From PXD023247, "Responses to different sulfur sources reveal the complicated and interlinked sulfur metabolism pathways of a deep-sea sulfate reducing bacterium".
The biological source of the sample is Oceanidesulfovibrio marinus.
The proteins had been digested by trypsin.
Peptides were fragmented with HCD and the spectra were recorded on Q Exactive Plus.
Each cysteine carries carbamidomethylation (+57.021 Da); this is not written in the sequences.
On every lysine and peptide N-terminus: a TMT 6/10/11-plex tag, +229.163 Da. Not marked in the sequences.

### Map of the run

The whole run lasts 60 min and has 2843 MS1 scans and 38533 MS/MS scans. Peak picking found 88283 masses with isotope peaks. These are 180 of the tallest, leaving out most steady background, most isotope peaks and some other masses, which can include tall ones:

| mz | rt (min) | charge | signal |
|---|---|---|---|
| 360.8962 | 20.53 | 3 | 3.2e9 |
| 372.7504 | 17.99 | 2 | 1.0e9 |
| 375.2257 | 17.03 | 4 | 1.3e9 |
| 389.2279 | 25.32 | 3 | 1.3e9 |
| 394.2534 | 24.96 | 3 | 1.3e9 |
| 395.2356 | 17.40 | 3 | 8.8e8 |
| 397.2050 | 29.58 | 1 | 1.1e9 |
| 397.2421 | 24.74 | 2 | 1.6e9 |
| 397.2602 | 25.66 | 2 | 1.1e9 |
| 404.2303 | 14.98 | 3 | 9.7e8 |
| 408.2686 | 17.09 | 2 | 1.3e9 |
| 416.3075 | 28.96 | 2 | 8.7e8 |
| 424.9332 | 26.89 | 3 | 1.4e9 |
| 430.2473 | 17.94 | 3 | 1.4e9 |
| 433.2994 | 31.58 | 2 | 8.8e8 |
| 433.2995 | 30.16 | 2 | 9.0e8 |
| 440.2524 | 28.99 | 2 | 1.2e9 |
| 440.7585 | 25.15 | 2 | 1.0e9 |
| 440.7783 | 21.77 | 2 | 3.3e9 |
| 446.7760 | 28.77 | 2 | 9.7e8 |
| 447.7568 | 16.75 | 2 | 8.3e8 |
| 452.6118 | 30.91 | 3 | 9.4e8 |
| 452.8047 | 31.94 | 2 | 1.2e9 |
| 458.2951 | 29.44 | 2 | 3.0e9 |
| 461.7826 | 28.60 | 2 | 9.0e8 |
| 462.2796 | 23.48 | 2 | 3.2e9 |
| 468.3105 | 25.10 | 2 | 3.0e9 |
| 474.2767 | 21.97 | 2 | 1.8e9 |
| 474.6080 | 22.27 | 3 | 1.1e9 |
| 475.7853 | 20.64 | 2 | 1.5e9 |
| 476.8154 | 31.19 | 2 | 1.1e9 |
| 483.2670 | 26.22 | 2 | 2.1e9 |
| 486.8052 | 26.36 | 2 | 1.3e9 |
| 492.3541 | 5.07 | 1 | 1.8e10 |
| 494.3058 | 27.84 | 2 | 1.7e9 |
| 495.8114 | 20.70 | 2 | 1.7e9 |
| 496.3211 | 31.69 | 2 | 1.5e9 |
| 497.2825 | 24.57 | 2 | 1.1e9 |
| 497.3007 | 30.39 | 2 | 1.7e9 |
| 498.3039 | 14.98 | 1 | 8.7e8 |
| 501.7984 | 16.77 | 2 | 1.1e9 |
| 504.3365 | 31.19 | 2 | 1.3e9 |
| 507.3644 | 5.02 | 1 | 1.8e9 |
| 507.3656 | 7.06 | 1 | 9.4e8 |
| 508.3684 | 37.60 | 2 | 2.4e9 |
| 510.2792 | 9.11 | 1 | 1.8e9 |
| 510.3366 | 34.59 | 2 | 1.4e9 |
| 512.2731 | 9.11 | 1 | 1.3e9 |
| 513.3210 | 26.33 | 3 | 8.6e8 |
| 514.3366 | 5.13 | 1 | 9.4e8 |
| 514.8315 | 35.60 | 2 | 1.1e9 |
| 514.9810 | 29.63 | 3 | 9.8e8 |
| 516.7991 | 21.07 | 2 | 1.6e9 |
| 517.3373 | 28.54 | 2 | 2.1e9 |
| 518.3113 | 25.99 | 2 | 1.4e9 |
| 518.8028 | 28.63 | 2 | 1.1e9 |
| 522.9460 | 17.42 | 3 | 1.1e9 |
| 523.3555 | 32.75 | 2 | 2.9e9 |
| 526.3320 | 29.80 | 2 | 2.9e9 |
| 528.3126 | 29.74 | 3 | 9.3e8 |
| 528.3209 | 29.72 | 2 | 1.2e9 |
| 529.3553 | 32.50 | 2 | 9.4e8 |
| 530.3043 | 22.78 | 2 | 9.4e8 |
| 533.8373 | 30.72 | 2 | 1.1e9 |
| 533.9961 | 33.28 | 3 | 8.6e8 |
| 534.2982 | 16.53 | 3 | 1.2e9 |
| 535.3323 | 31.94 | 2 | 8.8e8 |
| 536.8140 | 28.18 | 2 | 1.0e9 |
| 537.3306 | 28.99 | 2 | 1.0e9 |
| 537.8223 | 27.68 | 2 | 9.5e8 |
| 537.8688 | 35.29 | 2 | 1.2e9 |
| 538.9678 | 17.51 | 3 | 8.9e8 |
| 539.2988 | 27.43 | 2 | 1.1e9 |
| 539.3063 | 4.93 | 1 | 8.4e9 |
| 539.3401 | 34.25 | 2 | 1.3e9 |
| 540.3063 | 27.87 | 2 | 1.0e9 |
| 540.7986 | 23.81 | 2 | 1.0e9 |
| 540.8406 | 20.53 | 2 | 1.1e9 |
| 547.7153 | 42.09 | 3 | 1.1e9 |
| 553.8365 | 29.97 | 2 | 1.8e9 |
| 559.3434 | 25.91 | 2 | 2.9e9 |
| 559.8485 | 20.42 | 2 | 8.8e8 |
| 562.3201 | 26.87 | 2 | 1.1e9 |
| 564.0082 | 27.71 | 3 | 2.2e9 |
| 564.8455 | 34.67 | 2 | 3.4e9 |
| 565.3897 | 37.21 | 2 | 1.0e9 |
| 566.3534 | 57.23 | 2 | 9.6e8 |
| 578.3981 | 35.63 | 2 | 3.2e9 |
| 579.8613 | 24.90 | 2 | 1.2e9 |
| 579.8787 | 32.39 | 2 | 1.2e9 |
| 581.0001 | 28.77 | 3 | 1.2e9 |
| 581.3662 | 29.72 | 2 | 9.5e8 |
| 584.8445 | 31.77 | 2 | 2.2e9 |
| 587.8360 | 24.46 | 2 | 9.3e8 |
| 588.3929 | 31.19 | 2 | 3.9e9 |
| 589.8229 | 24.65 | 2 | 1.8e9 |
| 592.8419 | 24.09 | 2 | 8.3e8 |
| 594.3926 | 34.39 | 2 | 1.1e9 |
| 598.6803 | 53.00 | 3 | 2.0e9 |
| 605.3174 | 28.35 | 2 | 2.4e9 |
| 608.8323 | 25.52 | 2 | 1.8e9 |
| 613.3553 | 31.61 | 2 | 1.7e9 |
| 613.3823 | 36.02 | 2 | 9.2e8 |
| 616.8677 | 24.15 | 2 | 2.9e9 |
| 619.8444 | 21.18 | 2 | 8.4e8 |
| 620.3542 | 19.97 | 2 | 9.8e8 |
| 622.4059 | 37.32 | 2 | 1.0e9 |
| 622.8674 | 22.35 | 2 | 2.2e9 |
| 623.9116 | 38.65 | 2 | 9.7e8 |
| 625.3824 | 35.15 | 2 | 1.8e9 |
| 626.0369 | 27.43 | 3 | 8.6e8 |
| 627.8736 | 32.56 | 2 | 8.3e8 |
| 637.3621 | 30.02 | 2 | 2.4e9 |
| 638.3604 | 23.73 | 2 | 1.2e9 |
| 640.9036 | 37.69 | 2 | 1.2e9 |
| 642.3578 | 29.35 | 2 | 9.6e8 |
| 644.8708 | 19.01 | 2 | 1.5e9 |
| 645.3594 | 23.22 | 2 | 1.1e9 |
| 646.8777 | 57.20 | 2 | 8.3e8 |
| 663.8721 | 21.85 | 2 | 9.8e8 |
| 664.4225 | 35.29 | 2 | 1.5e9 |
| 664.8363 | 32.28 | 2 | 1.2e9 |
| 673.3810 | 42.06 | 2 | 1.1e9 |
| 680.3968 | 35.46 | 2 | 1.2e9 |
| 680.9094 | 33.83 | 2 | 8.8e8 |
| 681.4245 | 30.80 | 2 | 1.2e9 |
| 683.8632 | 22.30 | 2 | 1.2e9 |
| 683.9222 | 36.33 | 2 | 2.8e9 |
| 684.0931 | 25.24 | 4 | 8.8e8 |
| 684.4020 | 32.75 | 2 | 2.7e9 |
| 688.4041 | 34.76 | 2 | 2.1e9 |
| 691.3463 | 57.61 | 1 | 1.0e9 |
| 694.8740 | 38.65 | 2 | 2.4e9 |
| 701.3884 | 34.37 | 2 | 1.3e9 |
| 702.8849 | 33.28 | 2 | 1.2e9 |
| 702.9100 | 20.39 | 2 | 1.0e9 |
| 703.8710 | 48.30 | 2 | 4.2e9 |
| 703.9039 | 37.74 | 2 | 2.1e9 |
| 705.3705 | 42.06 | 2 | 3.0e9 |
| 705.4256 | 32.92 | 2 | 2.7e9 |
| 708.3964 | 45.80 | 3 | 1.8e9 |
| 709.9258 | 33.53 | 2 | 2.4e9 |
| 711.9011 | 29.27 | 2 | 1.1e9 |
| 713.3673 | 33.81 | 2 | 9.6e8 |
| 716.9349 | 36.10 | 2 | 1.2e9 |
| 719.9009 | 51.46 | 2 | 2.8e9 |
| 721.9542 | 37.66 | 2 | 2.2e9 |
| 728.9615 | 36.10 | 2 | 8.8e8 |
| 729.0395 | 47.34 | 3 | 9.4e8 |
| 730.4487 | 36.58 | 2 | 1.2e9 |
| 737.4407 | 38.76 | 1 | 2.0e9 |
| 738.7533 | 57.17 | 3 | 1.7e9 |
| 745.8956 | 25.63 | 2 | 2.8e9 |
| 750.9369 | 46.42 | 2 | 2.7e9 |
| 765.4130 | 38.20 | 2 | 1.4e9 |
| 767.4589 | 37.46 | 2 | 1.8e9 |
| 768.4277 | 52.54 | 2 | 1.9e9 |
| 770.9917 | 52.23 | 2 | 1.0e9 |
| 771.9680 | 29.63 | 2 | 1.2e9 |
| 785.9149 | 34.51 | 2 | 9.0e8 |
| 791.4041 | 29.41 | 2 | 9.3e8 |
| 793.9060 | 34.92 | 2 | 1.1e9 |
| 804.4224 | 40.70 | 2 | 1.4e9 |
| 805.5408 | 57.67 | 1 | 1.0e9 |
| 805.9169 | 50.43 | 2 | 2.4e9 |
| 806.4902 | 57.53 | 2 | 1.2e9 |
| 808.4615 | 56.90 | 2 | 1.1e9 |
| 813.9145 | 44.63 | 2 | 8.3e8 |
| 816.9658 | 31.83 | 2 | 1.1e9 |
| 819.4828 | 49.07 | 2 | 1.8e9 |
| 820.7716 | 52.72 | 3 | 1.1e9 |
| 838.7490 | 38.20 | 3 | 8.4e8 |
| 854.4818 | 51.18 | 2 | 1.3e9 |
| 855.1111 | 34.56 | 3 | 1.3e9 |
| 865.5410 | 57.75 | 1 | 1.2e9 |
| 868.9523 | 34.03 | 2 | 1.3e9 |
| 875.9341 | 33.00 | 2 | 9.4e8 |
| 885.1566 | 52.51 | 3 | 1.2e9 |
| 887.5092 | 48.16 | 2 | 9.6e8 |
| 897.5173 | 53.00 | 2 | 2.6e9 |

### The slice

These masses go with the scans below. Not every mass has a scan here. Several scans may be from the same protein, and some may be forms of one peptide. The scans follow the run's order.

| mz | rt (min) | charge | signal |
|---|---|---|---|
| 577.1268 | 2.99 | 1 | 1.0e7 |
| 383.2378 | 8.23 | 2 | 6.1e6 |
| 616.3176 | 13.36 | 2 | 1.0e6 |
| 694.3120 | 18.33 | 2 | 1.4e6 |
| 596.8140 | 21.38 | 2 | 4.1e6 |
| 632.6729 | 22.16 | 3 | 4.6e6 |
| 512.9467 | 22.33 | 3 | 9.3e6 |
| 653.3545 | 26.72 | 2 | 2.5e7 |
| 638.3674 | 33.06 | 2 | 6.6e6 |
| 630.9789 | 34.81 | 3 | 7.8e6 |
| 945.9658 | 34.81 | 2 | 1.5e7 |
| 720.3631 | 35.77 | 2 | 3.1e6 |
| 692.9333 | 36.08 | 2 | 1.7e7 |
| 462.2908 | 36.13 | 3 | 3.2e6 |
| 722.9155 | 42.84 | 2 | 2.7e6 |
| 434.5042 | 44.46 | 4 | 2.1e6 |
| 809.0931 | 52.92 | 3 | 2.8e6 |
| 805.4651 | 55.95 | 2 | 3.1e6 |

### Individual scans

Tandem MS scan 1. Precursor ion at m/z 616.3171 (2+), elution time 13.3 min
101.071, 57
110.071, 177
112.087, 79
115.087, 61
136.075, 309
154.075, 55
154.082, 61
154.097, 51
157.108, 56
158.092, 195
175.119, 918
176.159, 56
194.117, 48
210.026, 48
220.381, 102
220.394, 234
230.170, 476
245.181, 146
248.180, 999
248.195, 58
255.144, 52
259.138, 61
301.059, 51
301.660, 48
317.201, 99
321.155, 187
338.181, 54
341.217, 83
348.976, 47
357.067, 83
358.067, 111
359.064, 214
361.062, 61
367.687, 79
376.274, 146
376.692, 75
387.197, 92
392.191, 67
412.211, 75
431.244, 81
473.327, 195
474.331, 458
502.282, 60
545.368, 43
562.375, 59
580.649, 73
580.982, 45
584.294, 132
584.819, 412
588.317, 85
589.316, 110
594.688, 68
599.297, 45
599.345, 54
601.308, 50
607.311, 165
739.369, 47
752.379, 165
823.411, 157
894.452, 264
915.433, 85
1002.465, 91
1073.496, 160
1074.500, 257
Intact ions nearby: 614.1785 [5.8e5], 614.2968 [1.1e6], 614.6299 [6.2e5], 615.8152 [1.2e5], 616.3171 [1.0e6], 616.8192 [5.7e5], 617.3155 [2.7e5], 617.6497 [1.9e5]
Fragment annotation: 112.087 (imm R-NH3) | 136.075 (imm Y) | 157.108 (y1-H2O) | 158.092 (y1-NH3) | 175.119 (y1) | 230.170 (cleaved tag) | 317.201 (b1) | 321.155 (y2-NH3) | 338.181 (y2) | 392.191 (y3-NH3) | 431.244 (b2) | 502.282 (b3) | 589.316 (b4) | 607.311 (precursor-H2O++) | 752.379 (b5) | 823.411 (b6) | 894.452 (b7) | 915.433 (y8)
Likeliest peptide: SNASYAAYR
Estimated confidence: confident
Protein: Replication-associated recombination protein A (E8L03_03940, A0ABX6NNF1)

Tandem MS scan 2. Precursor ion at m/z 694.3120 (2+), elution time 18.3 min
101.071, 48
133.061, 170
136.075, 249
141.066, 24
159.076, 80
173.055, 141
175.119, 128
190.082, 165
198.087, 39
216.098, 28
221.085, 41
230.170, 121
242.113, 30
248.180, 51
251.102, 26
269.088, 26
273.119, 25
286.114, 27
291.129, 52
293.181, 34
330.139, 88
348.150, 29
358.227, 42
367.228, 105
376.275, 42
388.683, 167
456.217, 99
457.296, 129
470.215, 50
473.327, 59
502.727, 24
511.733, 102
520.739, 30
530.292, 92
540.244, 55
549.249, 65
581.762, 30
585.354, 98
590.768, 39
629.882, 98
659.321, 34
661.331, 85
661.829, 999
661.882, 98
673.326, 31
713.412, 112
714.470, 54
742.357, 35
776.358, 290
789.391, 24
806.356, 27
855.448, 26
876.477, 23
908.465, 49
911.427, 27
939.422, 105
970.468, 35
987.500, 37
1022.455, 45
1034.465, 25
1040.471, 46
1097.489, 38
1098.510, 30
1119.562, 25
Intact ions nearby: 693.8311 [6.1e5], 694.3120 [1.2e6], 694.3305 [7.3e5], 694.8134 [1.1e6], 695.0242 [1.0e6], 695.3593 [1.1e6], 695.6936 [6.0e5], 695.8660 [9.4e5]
Fragment annotation: 133.061 (y1) | 136.075 (imm Y) | 173.055 (y2-NH3) | 190.082 (y2) | 198.087 (internal-GTG-H2O) | 216.098 (internal-GTG) | 230.170 (cleaved tag) | 273.119 (y3-H2O) | 291.129 (y3) | 330.139 (y4-H2O) | 348.150 (y4) | 367.228 (b1) | 470.215 (b5++) | 511.733 (b6-H2O++) | 520.739 (b6++) | 530.292 (b2) | 540.244 (b7-H2O++) | 549.249 (b7++) | 590.768 (b8-H2O++) | 661.331 (b3) | 776.358 (b4) | 911.427 (a5) | 939.422 (b5) | 1022.455 (b6-H2O) | 1040.471 (b6) | 1097.489 (b7)
Likeliest peptide: HYMDYTGTGN
Estimated confidence: confident
Protein: Glycogen debranching enzyme GlgX (glgX, A0A6P1ZEC9)

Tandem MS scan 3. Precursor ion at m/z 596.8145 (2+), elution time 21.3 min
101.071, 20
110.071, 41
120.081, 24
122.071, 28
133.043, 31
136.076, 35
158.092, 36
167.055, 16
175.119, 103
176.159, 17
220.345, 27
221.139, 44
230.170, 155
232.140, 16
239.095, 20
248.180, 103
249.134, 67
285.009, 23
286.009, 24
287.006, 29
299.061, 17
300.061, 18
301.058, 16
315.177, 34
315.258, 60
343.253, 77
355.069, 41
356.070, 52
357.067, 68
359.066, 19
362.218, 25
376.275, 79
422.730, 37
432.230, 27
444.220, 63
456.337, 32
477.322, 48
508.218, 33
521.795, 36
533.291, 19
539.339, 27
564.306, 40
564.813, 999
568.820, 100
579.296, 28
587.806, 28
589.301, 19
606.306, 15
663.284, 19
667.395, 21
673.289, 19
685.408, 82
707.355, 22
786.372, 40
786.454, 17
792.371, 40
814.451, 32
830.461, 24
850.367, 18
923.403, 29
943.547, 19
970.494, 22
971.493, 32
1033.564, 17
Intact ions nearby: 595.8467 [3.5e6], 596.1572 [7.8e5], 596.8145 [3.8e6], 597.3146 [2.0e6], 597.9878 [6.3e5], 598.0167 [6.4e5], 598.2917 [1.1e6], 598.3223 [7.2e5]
Fragment annotation: 158.092 (y1-NH3) | 175.119 (y1) | 230.170 (cleaved tag) | 232.140 (y2) | 315.177 (y3-CH4SO) | 315.258 (a1) | 343.253 (b1) | 444.220 (y4-CH4SO) | 456.337 (b2) | 508.218 (y4) | 564.813 (precursor-CH4SO++) | 587.806 (precursor-H2O++) | 667.395 (b5-H2O) | 673.289 (y7-CH4SO) | 685.408 (b5) | 786.372 (y8-CH4SO) | 786.454 (a6) | 814.451 (b6) | 850.367 (y8)
Likeliest peptide: ILGGDEM(+15.99)GR
Estimated confidence: confident
Protein: Glycogen debranching enzyme GlgX (glgX, A0A6P1ZEC9)

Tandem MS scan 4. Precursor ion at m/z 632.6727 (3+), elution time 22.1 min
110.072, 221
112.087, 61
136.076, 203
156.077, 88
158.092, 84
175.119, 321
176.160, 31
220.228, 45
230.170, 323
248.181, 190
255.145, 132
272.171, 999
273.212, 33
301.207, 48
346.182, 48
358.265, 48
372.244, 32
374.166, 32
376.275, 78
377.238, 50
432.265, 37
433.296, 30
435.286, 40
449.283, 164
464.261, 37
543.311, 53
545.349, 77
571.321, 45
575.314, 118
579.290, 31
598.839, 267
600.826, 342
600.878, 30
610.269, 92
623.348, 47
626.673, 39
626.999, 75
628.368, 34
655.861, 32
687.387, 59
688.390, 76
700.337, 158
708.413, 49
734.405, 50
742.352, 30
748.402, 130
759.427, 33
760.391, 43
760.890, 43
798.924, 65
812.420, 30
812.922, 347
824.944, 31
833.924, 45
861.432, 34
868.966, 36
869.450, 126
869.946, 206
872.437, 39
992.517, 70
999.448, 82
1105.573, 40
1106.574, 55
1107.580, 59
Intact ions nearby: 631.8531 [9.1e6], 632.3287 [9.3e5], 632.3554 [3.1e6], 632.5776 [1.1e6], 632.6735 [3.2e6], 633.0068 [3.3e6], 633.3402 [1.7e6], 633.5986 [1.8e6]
Fragment annotation: 112.087 (imm R-NH3) | 136.076 (imm Y) | 158.092 (y1-NH3) | 175.119 (y1) | 230.170 (cleaved tag) | 255.145 (y2-NH3) | 272.171 (y2) | 377.238 (b1) | 449.283 (b3++) | 598.839 (b6++) | 626.673 (precursor-H2O+++) | 626.999 (precursor-NH3+++) | 655.861 (b7++) | 700.337 (y6) | 748.402 (b9++) | 760.391 (y11++) | 760.890 (y11++ isotope) | 812.922 (b10++) | 999.448 (y9)
Likeliest peptide: FYKPSDNGQEPR
Estimated confidence: confident
Protein: Replication-associated recombination protein A (E8L03_03940, A0ABX6NNF1)

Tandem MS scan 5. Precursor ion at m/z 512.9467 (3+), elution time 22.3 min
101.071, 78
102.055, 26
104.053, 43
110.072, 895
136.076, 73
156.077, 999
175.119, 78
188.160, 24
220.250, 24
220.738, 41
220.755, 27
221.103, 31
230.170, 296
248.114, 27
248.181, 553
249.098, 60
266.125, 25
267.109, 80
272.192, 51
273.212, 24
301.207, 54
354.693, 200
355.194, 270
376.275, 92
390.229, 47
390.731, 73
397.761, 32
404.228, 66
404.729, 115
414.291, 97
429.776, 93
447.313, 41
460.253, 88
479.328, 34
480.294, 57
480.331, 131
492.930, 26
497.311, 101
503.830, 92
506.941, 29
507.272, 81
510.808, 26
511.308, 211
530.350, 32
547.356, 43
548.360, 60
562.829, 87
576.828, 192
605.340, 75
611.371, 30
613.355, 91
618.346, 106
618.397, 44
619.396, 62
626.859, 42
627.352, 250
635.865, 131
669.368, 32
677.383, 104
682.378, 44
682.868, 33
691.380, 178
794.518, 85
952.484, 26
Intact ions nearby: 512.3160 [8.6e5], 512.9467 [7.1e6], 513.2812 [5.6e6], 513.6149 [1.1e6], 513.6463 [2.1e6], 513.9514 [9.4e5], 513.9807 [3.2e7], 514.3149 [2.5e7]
Fragment annotation: none made
Likeliest peptide: unknown

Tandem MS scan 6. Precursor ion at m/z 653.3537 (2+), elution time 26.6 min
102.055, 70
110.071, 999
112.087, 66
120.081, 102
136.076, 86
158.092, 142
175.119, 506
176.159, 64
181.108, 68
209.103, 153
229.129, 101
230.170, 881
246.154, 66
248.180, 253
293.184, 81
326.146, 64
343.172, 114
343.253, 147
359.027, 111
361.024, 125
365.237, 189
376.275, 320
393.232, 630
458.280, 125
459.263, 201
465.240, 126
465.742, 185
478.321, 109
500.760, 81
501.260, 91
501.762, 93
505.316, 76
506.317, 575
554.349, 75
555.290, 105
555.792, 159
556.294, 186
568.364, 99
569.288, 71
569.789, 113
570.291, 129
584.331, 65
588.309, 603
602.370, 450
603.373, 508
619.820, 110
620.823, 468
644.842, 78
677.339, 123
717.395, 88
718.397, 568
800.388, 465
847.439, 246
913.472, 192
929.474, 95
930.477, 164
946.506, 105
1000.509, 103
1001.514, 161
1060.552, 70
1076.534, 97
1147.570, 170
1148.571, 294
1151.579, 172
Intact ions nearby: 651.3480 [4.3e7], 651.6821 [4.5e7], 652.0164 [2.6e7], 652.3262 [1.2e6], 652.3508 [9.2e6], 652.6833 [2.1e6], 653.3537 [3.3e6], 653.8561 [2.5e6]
Fragment annotation: 102.055 (imm E) | 112.087 (imm R-NH3) | 136.076 (imm Y) | 158.092 (y1-NH3) | 175.119 (y1) | 229.129 (y2-NH3) | 230.170 (cleaved tag) | 246.154 (y2) | 343.172 (y3-NH3) | 365.237 (a1) | 393.232 (b1) | 459.263 (y4) | 478.321 (a2) | 506.317 (b2) | 588.309 (y5) | 603.373 (b3) | 644.842 (precursor-NH3++) | 718.397 (b4) | 800.388 (y7) | 847.439 (b5) | 913.472 (y8) | 946.506 (b6) | 1060.552 (b7)
Likeliest peptide: YLPDEVNAR
Estimated confidence: confident
Protein: Replication-associated recombination protein A (E8L03_03940, A0ABX6NNF1)

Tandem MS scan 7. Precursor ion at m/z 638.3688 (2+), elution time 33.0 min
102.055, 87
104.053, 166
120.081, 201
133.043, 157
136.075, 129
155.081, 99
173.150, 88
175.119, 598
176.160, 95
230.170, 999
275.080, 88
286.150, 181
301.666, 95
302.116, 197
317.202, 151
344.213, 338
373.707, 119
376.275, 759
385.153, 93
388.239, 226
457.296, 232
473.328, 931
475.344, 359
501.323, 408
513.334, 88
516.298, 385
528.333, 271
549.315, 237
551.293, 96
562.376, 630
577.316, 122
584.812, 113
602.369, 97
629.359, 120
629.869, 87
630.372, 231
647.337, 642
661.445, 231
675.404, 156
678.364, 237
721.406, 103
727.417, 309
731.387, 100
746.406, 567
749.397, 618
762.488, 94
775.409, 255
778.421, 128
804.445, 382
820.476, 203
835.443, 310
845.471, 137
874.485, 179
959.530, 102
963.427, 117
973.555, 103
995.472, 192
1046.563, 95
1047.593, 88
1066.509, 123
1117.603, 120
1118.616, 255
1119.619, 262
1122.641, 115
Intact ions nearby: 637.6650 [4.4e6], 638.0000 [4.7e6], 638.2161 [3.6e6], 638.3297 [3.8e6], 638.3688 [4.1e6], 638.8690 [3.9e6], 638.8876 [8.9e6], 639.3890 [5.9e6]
Fragment annotation: 102.055 (imm E) | 120.081 (imm F) | 175.119 (y1) | 230.170 (cleaved tag) | 286.150 (y2-NH3) | 317.202 (b1) | 388.239 (b2) | 473.328 (a3) | 501.323 (b3) | 549.315 (y4) | 629.359 (precursor-H2O++) | 727.417 (b5) | 775.409 (y6) | 874.485 (b6) | 959.530 (y8) | 973.555 (b7)
Likeliest peptide: SALPEFVQR
Estimated confidence: confident
Protein: Replication-associated recombination protein A (E8L03_03940, A0ABX6NNF1)

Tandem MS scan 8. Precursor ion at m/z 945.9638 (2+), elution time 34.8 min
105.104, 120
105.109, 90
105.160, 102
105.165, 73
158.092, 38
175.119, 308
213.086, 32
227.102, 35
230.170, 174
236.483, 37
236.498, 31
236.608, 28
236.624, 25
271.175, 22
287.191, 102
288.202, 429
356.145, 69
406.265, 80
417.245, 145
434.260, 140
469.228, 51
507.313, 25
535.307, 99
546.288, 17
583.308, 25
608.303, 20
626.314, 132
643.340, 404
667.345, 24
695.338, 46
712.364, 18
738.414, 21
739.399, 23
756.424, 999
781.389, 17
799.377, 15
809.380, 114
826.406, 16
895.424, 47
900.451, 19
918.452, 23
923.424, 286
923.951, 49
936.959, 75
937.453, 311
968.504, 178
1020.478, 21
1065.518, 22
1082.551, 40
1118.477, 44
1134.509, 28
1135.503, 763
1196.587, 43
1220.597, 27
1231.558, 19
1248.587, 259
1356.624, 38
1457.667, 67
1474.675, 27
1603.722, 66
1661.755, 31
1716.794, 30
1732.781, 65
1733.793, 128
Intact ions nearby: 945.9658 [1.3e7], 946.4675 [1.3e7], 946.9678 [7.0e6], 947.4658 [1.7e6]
Fragment annotation: 158.092 (y1-NH3) | 175.119 (y1) | 213.086 (internal-PD) | 227.102 (internal-PE) | 230.170 (cleaved tag) | 271.175 (y2-NH3) | 287.191 (b1) | 288.202 (y2) | 356.145 (internal-PEE) | 406.265 (a2) | 417.245 (y3) | 434.260 (b2) | 469.228 (internal-IPEE) | 507.313 (a3) | 535.307 (b3) | 546.288 (y4) | 626.314 (y5-NH3) | 643.340 (y5) | 667.345 (a4) | 695.338 (b4) | 738.414 (y6-H2O) | 739.399 (y6-NH3) | 756.424 (y6) | 781.389 (a5) | 809.380 (b5) | 895.424 (a6) | 923.424 (b6) | 936.959 (precursor-H2O++) | 937.453 (precursor-NH3++) | 968.504 (y8) | 1020.478 (b7) | 1065.518 (y9-NH3) | 1082.551 (y9) | 1118.477 (b8-NH3) | 1135.503 (b8) | 1196.587 (y10) | 1220.597 (a9) | 1231.558 (b9-NH3) | 1248.587 (b9) | 1356.624 (y11) | 1457.667 (y12) | 1474.675 (b11) | 1603.722 (b12) | 1716.794 (b13)
Likeliest peptide: GFTCNNPDIPEELR
Estimated confidence: confident
Protein: Glycogen debranching enzyme GlgX (glgX, A0A6P1ZEC9)

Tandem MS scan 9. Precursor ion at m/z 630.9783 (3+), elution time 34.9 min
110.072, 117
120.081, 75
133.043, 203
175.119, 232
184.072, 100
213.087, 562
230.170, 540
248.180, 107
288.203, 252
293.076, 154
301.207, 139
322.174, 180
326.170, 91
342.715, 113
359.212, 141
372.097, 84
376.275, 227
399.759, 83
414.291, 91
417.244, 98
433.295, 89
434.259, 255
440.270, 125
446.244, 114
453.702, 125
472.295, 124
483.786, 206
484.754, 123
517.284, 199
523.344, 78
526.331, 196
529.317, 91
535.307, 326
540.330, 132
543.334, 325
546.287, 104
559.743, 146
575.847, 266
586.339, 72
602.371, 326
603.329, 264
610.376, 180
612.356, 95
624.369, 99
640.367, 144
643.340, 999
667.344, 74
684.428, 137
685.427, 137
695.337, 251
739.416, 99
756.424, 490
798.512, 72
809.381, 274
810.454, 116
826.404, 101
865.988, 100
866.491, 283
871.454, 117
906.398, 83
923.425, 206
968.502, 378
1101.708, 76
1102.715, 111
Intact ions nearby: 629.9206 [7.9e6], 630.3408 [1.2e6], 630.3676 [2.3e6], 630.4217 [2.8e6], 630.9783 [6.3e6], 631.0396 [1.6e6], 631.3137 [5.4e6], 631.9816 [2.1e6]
Same neutral mass as scan 8, in a different charge state and at about the same time. The peaks in common include scan 8's b6, y1, y2, y3, y4, y5, y6 and y8.
Fragment annotation: 120.081 (imm F) | 133.043 (imm C(cam)) | 175.119 (y1) | 230.170 (cleaved tag) | 288.203 (y2) | 322.174 (y5++) | 326.170 (internal-PDI) | 417.244 (y3) | 434.259 (b2) | 484.754 (y8++) | 535.307 (b3) | 546.287 (y4) | 643.340 (y5) | 667.344 (a4) | 695.337 (b4) | 756.424 (y6) | 809.381 (b5) | 871.454 (y7) | 906.398 (b6-NH3) | 923.425 (b6) | 968.502 (y8)
Likeliest peptide: GFTCNNPDIPEELR
Estimated confidence: confident
Protein: Glycogen debranching enzyme GlgX (glgX, A0A6P1ZEC9)

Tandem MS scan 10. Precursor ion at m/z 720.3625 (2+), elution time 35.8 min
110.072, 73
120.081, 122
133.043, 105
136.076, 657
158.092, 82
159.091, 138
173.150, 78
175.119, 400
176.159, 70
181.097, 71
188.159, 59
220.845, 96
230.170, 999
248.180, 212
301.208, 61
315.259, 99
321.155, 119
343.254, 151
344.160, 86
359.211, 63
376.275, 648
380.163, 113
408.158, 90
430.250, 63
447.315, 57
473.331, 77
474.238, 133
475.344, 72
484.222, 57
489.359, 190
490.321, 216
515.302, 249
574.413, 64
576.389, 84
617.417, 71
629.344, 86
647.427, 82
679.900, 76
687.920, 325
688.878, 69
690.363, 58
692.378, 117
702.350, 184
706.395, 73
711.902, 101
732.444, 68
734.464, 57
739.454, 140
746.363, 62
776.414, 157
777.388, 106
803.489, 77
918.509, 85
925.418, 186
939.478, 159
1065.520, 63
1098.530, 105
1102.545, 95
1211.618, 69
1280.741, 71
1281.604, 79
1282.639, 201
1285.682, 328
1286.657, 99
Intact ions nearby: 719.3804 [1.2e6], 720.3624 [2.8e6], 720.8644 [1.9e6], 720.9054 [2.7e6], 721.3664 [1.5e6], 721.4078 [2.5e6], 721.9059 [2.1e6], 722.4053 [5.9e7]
Fragment annotation: 120.081 (imm F) | 136.076 (imm Y) | 158.092 (y1-NH3) | 175.119 (y1) | 230.170 (cleaved tag) | 321.155 (y2-NH3) | 484.222 (y3-NH3) | 515.302 (b3) | 629.344 (b4) | 776.414 (b5) | 925.418 (y6) | 939.478 (b6) | 1102.545 (b7)
Likeliest peptide: GIDNFYYYR
Estimated confidence: confident
Protein: Glycogen debranching enzyme GlgX (glgX, A0A6P1ZEC9)

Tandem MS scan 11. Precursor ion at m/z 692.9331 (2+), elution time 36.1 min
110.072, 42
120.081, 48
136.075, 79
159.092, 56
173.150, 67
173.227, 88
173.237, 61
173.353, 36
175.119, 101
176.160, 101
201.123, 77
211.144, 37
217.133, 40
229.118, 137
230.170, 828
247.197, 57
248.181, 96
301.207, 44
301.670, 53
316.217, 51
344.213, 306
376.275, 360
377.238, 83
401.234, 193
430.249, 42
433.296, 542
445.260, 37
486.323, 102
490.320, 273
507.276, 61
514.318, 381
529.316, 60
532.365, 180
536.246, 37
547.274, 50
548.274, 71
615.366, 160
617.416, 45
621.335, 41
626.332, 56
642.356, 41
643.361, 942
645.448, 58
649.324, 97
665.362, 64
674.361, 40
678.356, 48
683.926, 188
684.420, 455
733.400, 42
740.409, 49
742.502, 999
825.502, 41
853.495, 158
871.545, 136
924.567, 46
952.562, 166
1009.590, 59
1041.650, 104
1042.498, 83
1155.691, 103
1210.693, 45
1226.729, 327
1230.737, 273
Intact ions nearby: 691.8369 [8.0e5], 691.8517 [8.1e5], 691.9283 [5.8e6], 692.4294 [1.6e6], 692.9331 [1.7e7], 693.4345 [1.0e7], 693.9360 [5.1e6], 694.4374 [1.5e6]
Fragment annotation: 211.144 (internal-PL) | 230.170 (cleaved tag) | 316.217 (a1) | 344.213 (b1) | 376.275 (y1) | 401.234 (b2) | 433.296 (y2) | 486.323 (a3) | 514.318 (b3) | 532.365 (y3) | 615.366 (a4) | 626.332 (b4-NH3) | 643.361 (b4) | 645.448 (y4) | 683.926 (precursor-H2O++) | 684.420 (precursor-NH3++) | 740.409 (b5) | 742.502 (y5) | 825.502 (a6) | 853.495 (b6) | 871.545 (y6) | 924.567 (a7) | 952.562 (b7) | 1009.590 (b8) | 1041.650 (y8)
Likeliest peptide: NGLEPLVGK
Estimated confidence: confident
Protein: CoA protein activase (DQK91_20115, A0A6P1ZAP5)

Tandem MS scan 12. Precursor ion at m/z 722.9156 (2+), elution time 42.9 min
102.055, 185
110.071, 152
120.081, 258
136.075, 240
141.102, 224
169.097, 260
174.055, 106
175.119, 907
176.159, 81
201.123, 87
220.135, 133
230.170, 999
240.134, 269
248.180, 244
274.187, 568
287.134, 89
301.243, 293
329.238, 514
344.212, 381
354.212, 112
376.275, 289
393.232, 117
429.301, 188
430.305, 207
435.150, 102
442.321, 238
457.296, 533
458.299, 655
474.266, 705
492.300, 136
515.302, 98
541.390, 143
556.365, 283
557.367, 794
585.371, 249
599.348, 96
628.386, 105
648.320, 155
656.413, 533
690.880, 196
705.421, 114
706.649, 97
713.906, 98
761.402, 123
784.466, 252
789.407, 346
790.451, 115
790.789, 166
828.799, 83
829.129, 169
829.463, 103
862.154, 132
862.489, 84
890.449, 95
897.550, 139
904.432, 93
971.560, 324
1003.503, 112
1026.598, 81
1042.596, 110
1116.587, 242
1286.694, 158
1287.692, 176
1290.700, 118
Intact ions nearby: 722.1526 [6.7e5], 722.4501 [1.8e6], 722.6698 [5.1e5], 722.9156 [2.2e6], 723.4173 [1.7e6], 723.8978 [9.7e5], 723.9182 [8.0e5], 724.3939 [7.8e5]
Fragment annotation: 102.055 (imm E) | 175.119 (y1) | 230.170 (cleaved tag) | 287.134 (y2-NH3) | 301.243 (a1) | 329.238 (b1) | 442.321 (b2) | 474.266 (y4) | 541.390 (b3) | 656.413 (b4) | 713.906 (precursor-H2O++) | 789.407 (y7) | 904.432 (y8) | 971.560 (b7) | 1003.503 (y9) | 1042.596 (b8) | 1116.587 (y10)
Likeliest peptide: VLVDSLDAVER
Estimated confidence: confident
Protein: HD domain-containing protein (E8L03_18060, A0ABX6NKQ6)

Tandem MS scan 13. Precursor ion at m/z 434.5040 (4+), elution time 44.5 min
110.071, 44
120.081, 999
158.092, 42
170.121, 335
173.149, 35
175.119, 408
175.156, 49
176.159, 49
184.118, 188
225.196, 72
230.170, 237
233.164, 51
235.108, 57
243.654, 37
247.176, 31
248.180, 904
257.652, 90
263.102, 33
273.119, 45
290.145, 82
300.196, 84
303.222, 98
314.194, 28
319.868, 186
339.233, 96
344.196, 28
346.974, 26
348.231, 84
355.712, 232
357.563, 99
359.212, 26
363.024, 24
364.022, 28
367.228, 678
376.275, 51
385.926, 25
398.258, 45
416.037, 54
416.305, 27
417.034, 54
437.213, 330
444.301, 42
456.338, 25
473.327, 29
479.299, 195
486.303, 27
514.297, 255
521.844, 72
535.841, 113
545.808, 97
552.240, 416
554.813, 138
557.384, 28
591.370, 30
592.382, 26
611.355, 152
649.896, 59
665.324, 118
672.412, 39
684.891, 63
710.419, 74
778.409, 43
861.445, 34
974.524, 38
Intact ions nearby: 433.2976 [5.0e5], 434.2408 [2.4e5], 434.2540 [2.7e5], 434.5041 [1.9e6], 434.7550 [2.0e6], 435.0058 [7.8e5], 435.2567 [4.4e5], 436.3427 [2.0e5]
Fragment annotation: none made
Likeliest peptide: not identified

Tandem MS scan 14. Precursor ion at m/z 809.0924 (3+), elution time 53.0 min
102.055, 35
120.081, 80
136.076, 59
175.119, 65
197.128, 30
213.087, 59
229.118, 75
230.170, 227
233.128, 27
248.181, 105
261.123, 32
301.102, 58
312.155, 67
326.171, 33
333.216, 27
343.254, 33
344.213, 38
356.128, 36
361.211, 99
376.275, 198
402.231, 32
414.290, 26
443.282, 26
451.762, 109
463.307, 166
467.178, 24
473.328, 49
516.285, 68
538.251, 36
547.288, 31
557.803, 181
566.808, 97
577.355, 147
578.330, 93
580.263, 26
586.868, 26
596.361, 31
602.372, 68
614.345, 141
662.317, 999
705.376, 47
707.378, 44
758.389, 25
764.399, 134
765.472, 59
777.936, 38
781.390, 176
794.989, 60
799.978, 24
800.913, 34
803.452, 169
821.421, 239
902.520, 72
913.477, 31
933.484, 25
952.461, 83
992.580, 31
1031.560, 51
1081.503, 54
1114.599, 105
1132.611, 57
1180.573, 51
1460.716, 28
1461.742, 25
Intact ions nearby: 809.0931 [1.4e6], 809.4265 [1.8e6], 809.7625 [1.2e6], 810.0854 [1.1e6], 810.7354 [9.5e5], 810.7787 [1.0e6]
Fragment annotation: 102.055 (imm E) | 136.076 (imm Y) | 230.170 (cleaved tag) | 326.171 (internal-PEV) | 376.275 (y1) | 414.290 (b2) | 463.307 (y2) | 577.355 (b3) | 578.330 (y3) | 707.378 (y4) | 764.399 (y5) | 803.452 (b5) | 821.421 (y6) | 902.520 (b6) | 952.461 (y7) | 1031.560 (b7) | 1081.503 (y8) | 1114.599 (b8-H2O) | 1132.611 (b8) | 1180.573 (y9)
Likeliest peptide: ALYPEVETIVEMGGEDSK
Estimated confidence: confident
Protein: CoA protein activase (DQK91_20115, A0A6P1ZAP5)

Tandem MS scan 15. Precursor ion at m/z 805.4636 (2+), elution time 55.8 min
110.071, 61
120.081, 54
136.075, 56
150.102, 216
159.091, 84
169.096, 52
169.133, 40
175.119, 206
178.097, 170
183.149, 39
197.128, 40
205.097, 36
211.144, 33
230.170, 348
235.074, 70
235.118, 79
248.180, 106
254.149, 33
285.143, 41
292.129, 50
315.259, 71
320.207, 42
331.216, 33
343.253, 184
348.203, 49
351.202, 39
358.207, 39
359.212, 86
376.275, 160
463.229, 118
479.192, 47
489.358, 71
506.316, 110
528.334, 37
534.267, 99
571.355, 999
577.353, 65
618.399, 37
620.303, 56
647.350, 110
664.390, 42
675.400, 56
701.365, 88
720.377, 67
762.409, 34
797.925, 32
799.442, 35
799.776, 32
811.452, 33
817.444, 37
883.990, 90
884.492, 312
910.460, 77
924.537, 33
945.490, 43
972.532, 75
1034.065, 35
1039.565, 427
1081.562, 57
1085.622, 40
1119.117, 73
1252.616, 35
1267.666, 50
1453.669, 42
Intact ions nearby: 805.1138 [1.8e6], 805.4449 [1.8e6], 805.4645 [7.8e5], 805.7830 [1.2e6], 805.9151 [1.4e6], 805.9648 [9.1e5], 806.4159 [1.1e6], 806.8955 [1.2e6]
Fragment annotation: 120.081 (imm F) | 136.075 (imm Y) | 175.119 (y1) | 230.170 (cleaved tag) | 315.259 (a1) | 343.253 (b1) | 358.207 (y3-NH3) | 506.316 (b2) | 571.355 (y5) | 577.353 (b3) | 664.390 (b4) | 811.452 (b5) | 924.537 (b6) | 1039.565 (b7) | 1267.666 (y11)
Likeliest peptide: LYASFLDPVLSR
Estimated confidence: confident
Protein: Methyltransferase domain-containing protein (E8L03_06030, A0ABX6ND31)
Apparently also in the isolation window: EAGVDMLWGTFR/2 at m/z 805.91, with 701.365 (b5) | 910.460 (y7) | 945.490 (b7) | 1252.616 (y11)

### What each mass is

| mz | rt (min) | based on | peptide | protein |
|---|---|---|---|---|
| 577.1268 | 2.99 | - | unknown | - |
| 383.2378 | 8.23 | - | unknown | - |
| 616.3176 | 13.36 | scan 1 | SNASYAAYR | Replication-associated recombination protein A (A0ABX6NNF1) |
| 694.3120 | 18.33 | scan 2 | HYMDYTGTGN | glgX |
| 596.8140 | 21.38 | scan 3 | ILGGDEM(+15.99)GR | glgX |
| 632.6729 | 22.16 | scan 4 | FYKPSDNGQEPR | Replication-associated recombination protein A (A0ABX6NNF1) |
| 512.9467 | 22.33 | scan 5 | unknown | - |
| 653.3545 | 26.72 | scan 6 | YLPDEVNAR | Replication-associated recombination protein A (A0ABX6NNF1) |
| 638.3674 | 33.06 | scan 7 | SALPEFVQR | Replication-associated recombination protein A (A0ABX6NNF1) |
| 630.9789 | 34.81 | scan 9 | GFTCNNPDIPEELR | glgX |
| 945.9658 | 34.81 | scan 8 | GFTCNNPDIPEELR | glgX |
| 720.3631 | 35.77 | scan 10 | GIDNFYYYR | glgX |
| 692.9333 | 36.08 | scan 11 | NGLEPLVGK | CoA protein activase (A0A6P1ZAP5) |
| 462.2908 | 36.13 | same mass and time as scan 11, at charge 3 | NGLEPLVGK | CoA protein activase (A0A6P1ZAP5) |
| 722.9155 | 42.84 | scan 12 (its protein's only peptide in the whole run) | VLVDSLDAVER | HD domain-containing protein (A0ABX6NKQ6) (rests on one peptide) |
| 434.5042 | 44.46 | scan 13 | unknown | - |
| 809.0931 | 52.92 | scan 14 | ALYPEVETIVEMGGEDSK | CoA protein activase (A0A6P1ZAP5) |
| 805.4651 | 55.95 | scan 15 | LYASFLDPVLSR | Methyltransferase domain-containing protein (A0ABX6ND31) |

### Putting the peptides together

- Scans 1, 4, 6 and 7: 4 peptides of Replication-associated recombination protein A (E8L03_03940, A0ABX6NNF1). These scans cover residues 209-217, 316-324 and 374-394 of its 406 residues.
- Scans 2, 3, 8, 9 and 10: 4 peptides of Glycogen debranching enzyme GlgX (glgX, A0A6P1ZEC9). These scans cover residues 164-177, 287-295, 303-312 and 521-529 of its 700 residues.
- Scans 11 and 14: 2 peptides of CoA protein activase (DQK91_20115, A0A6P1ZAP5). These scans cover residues 88-105 and 286-294 of its 1433 residues.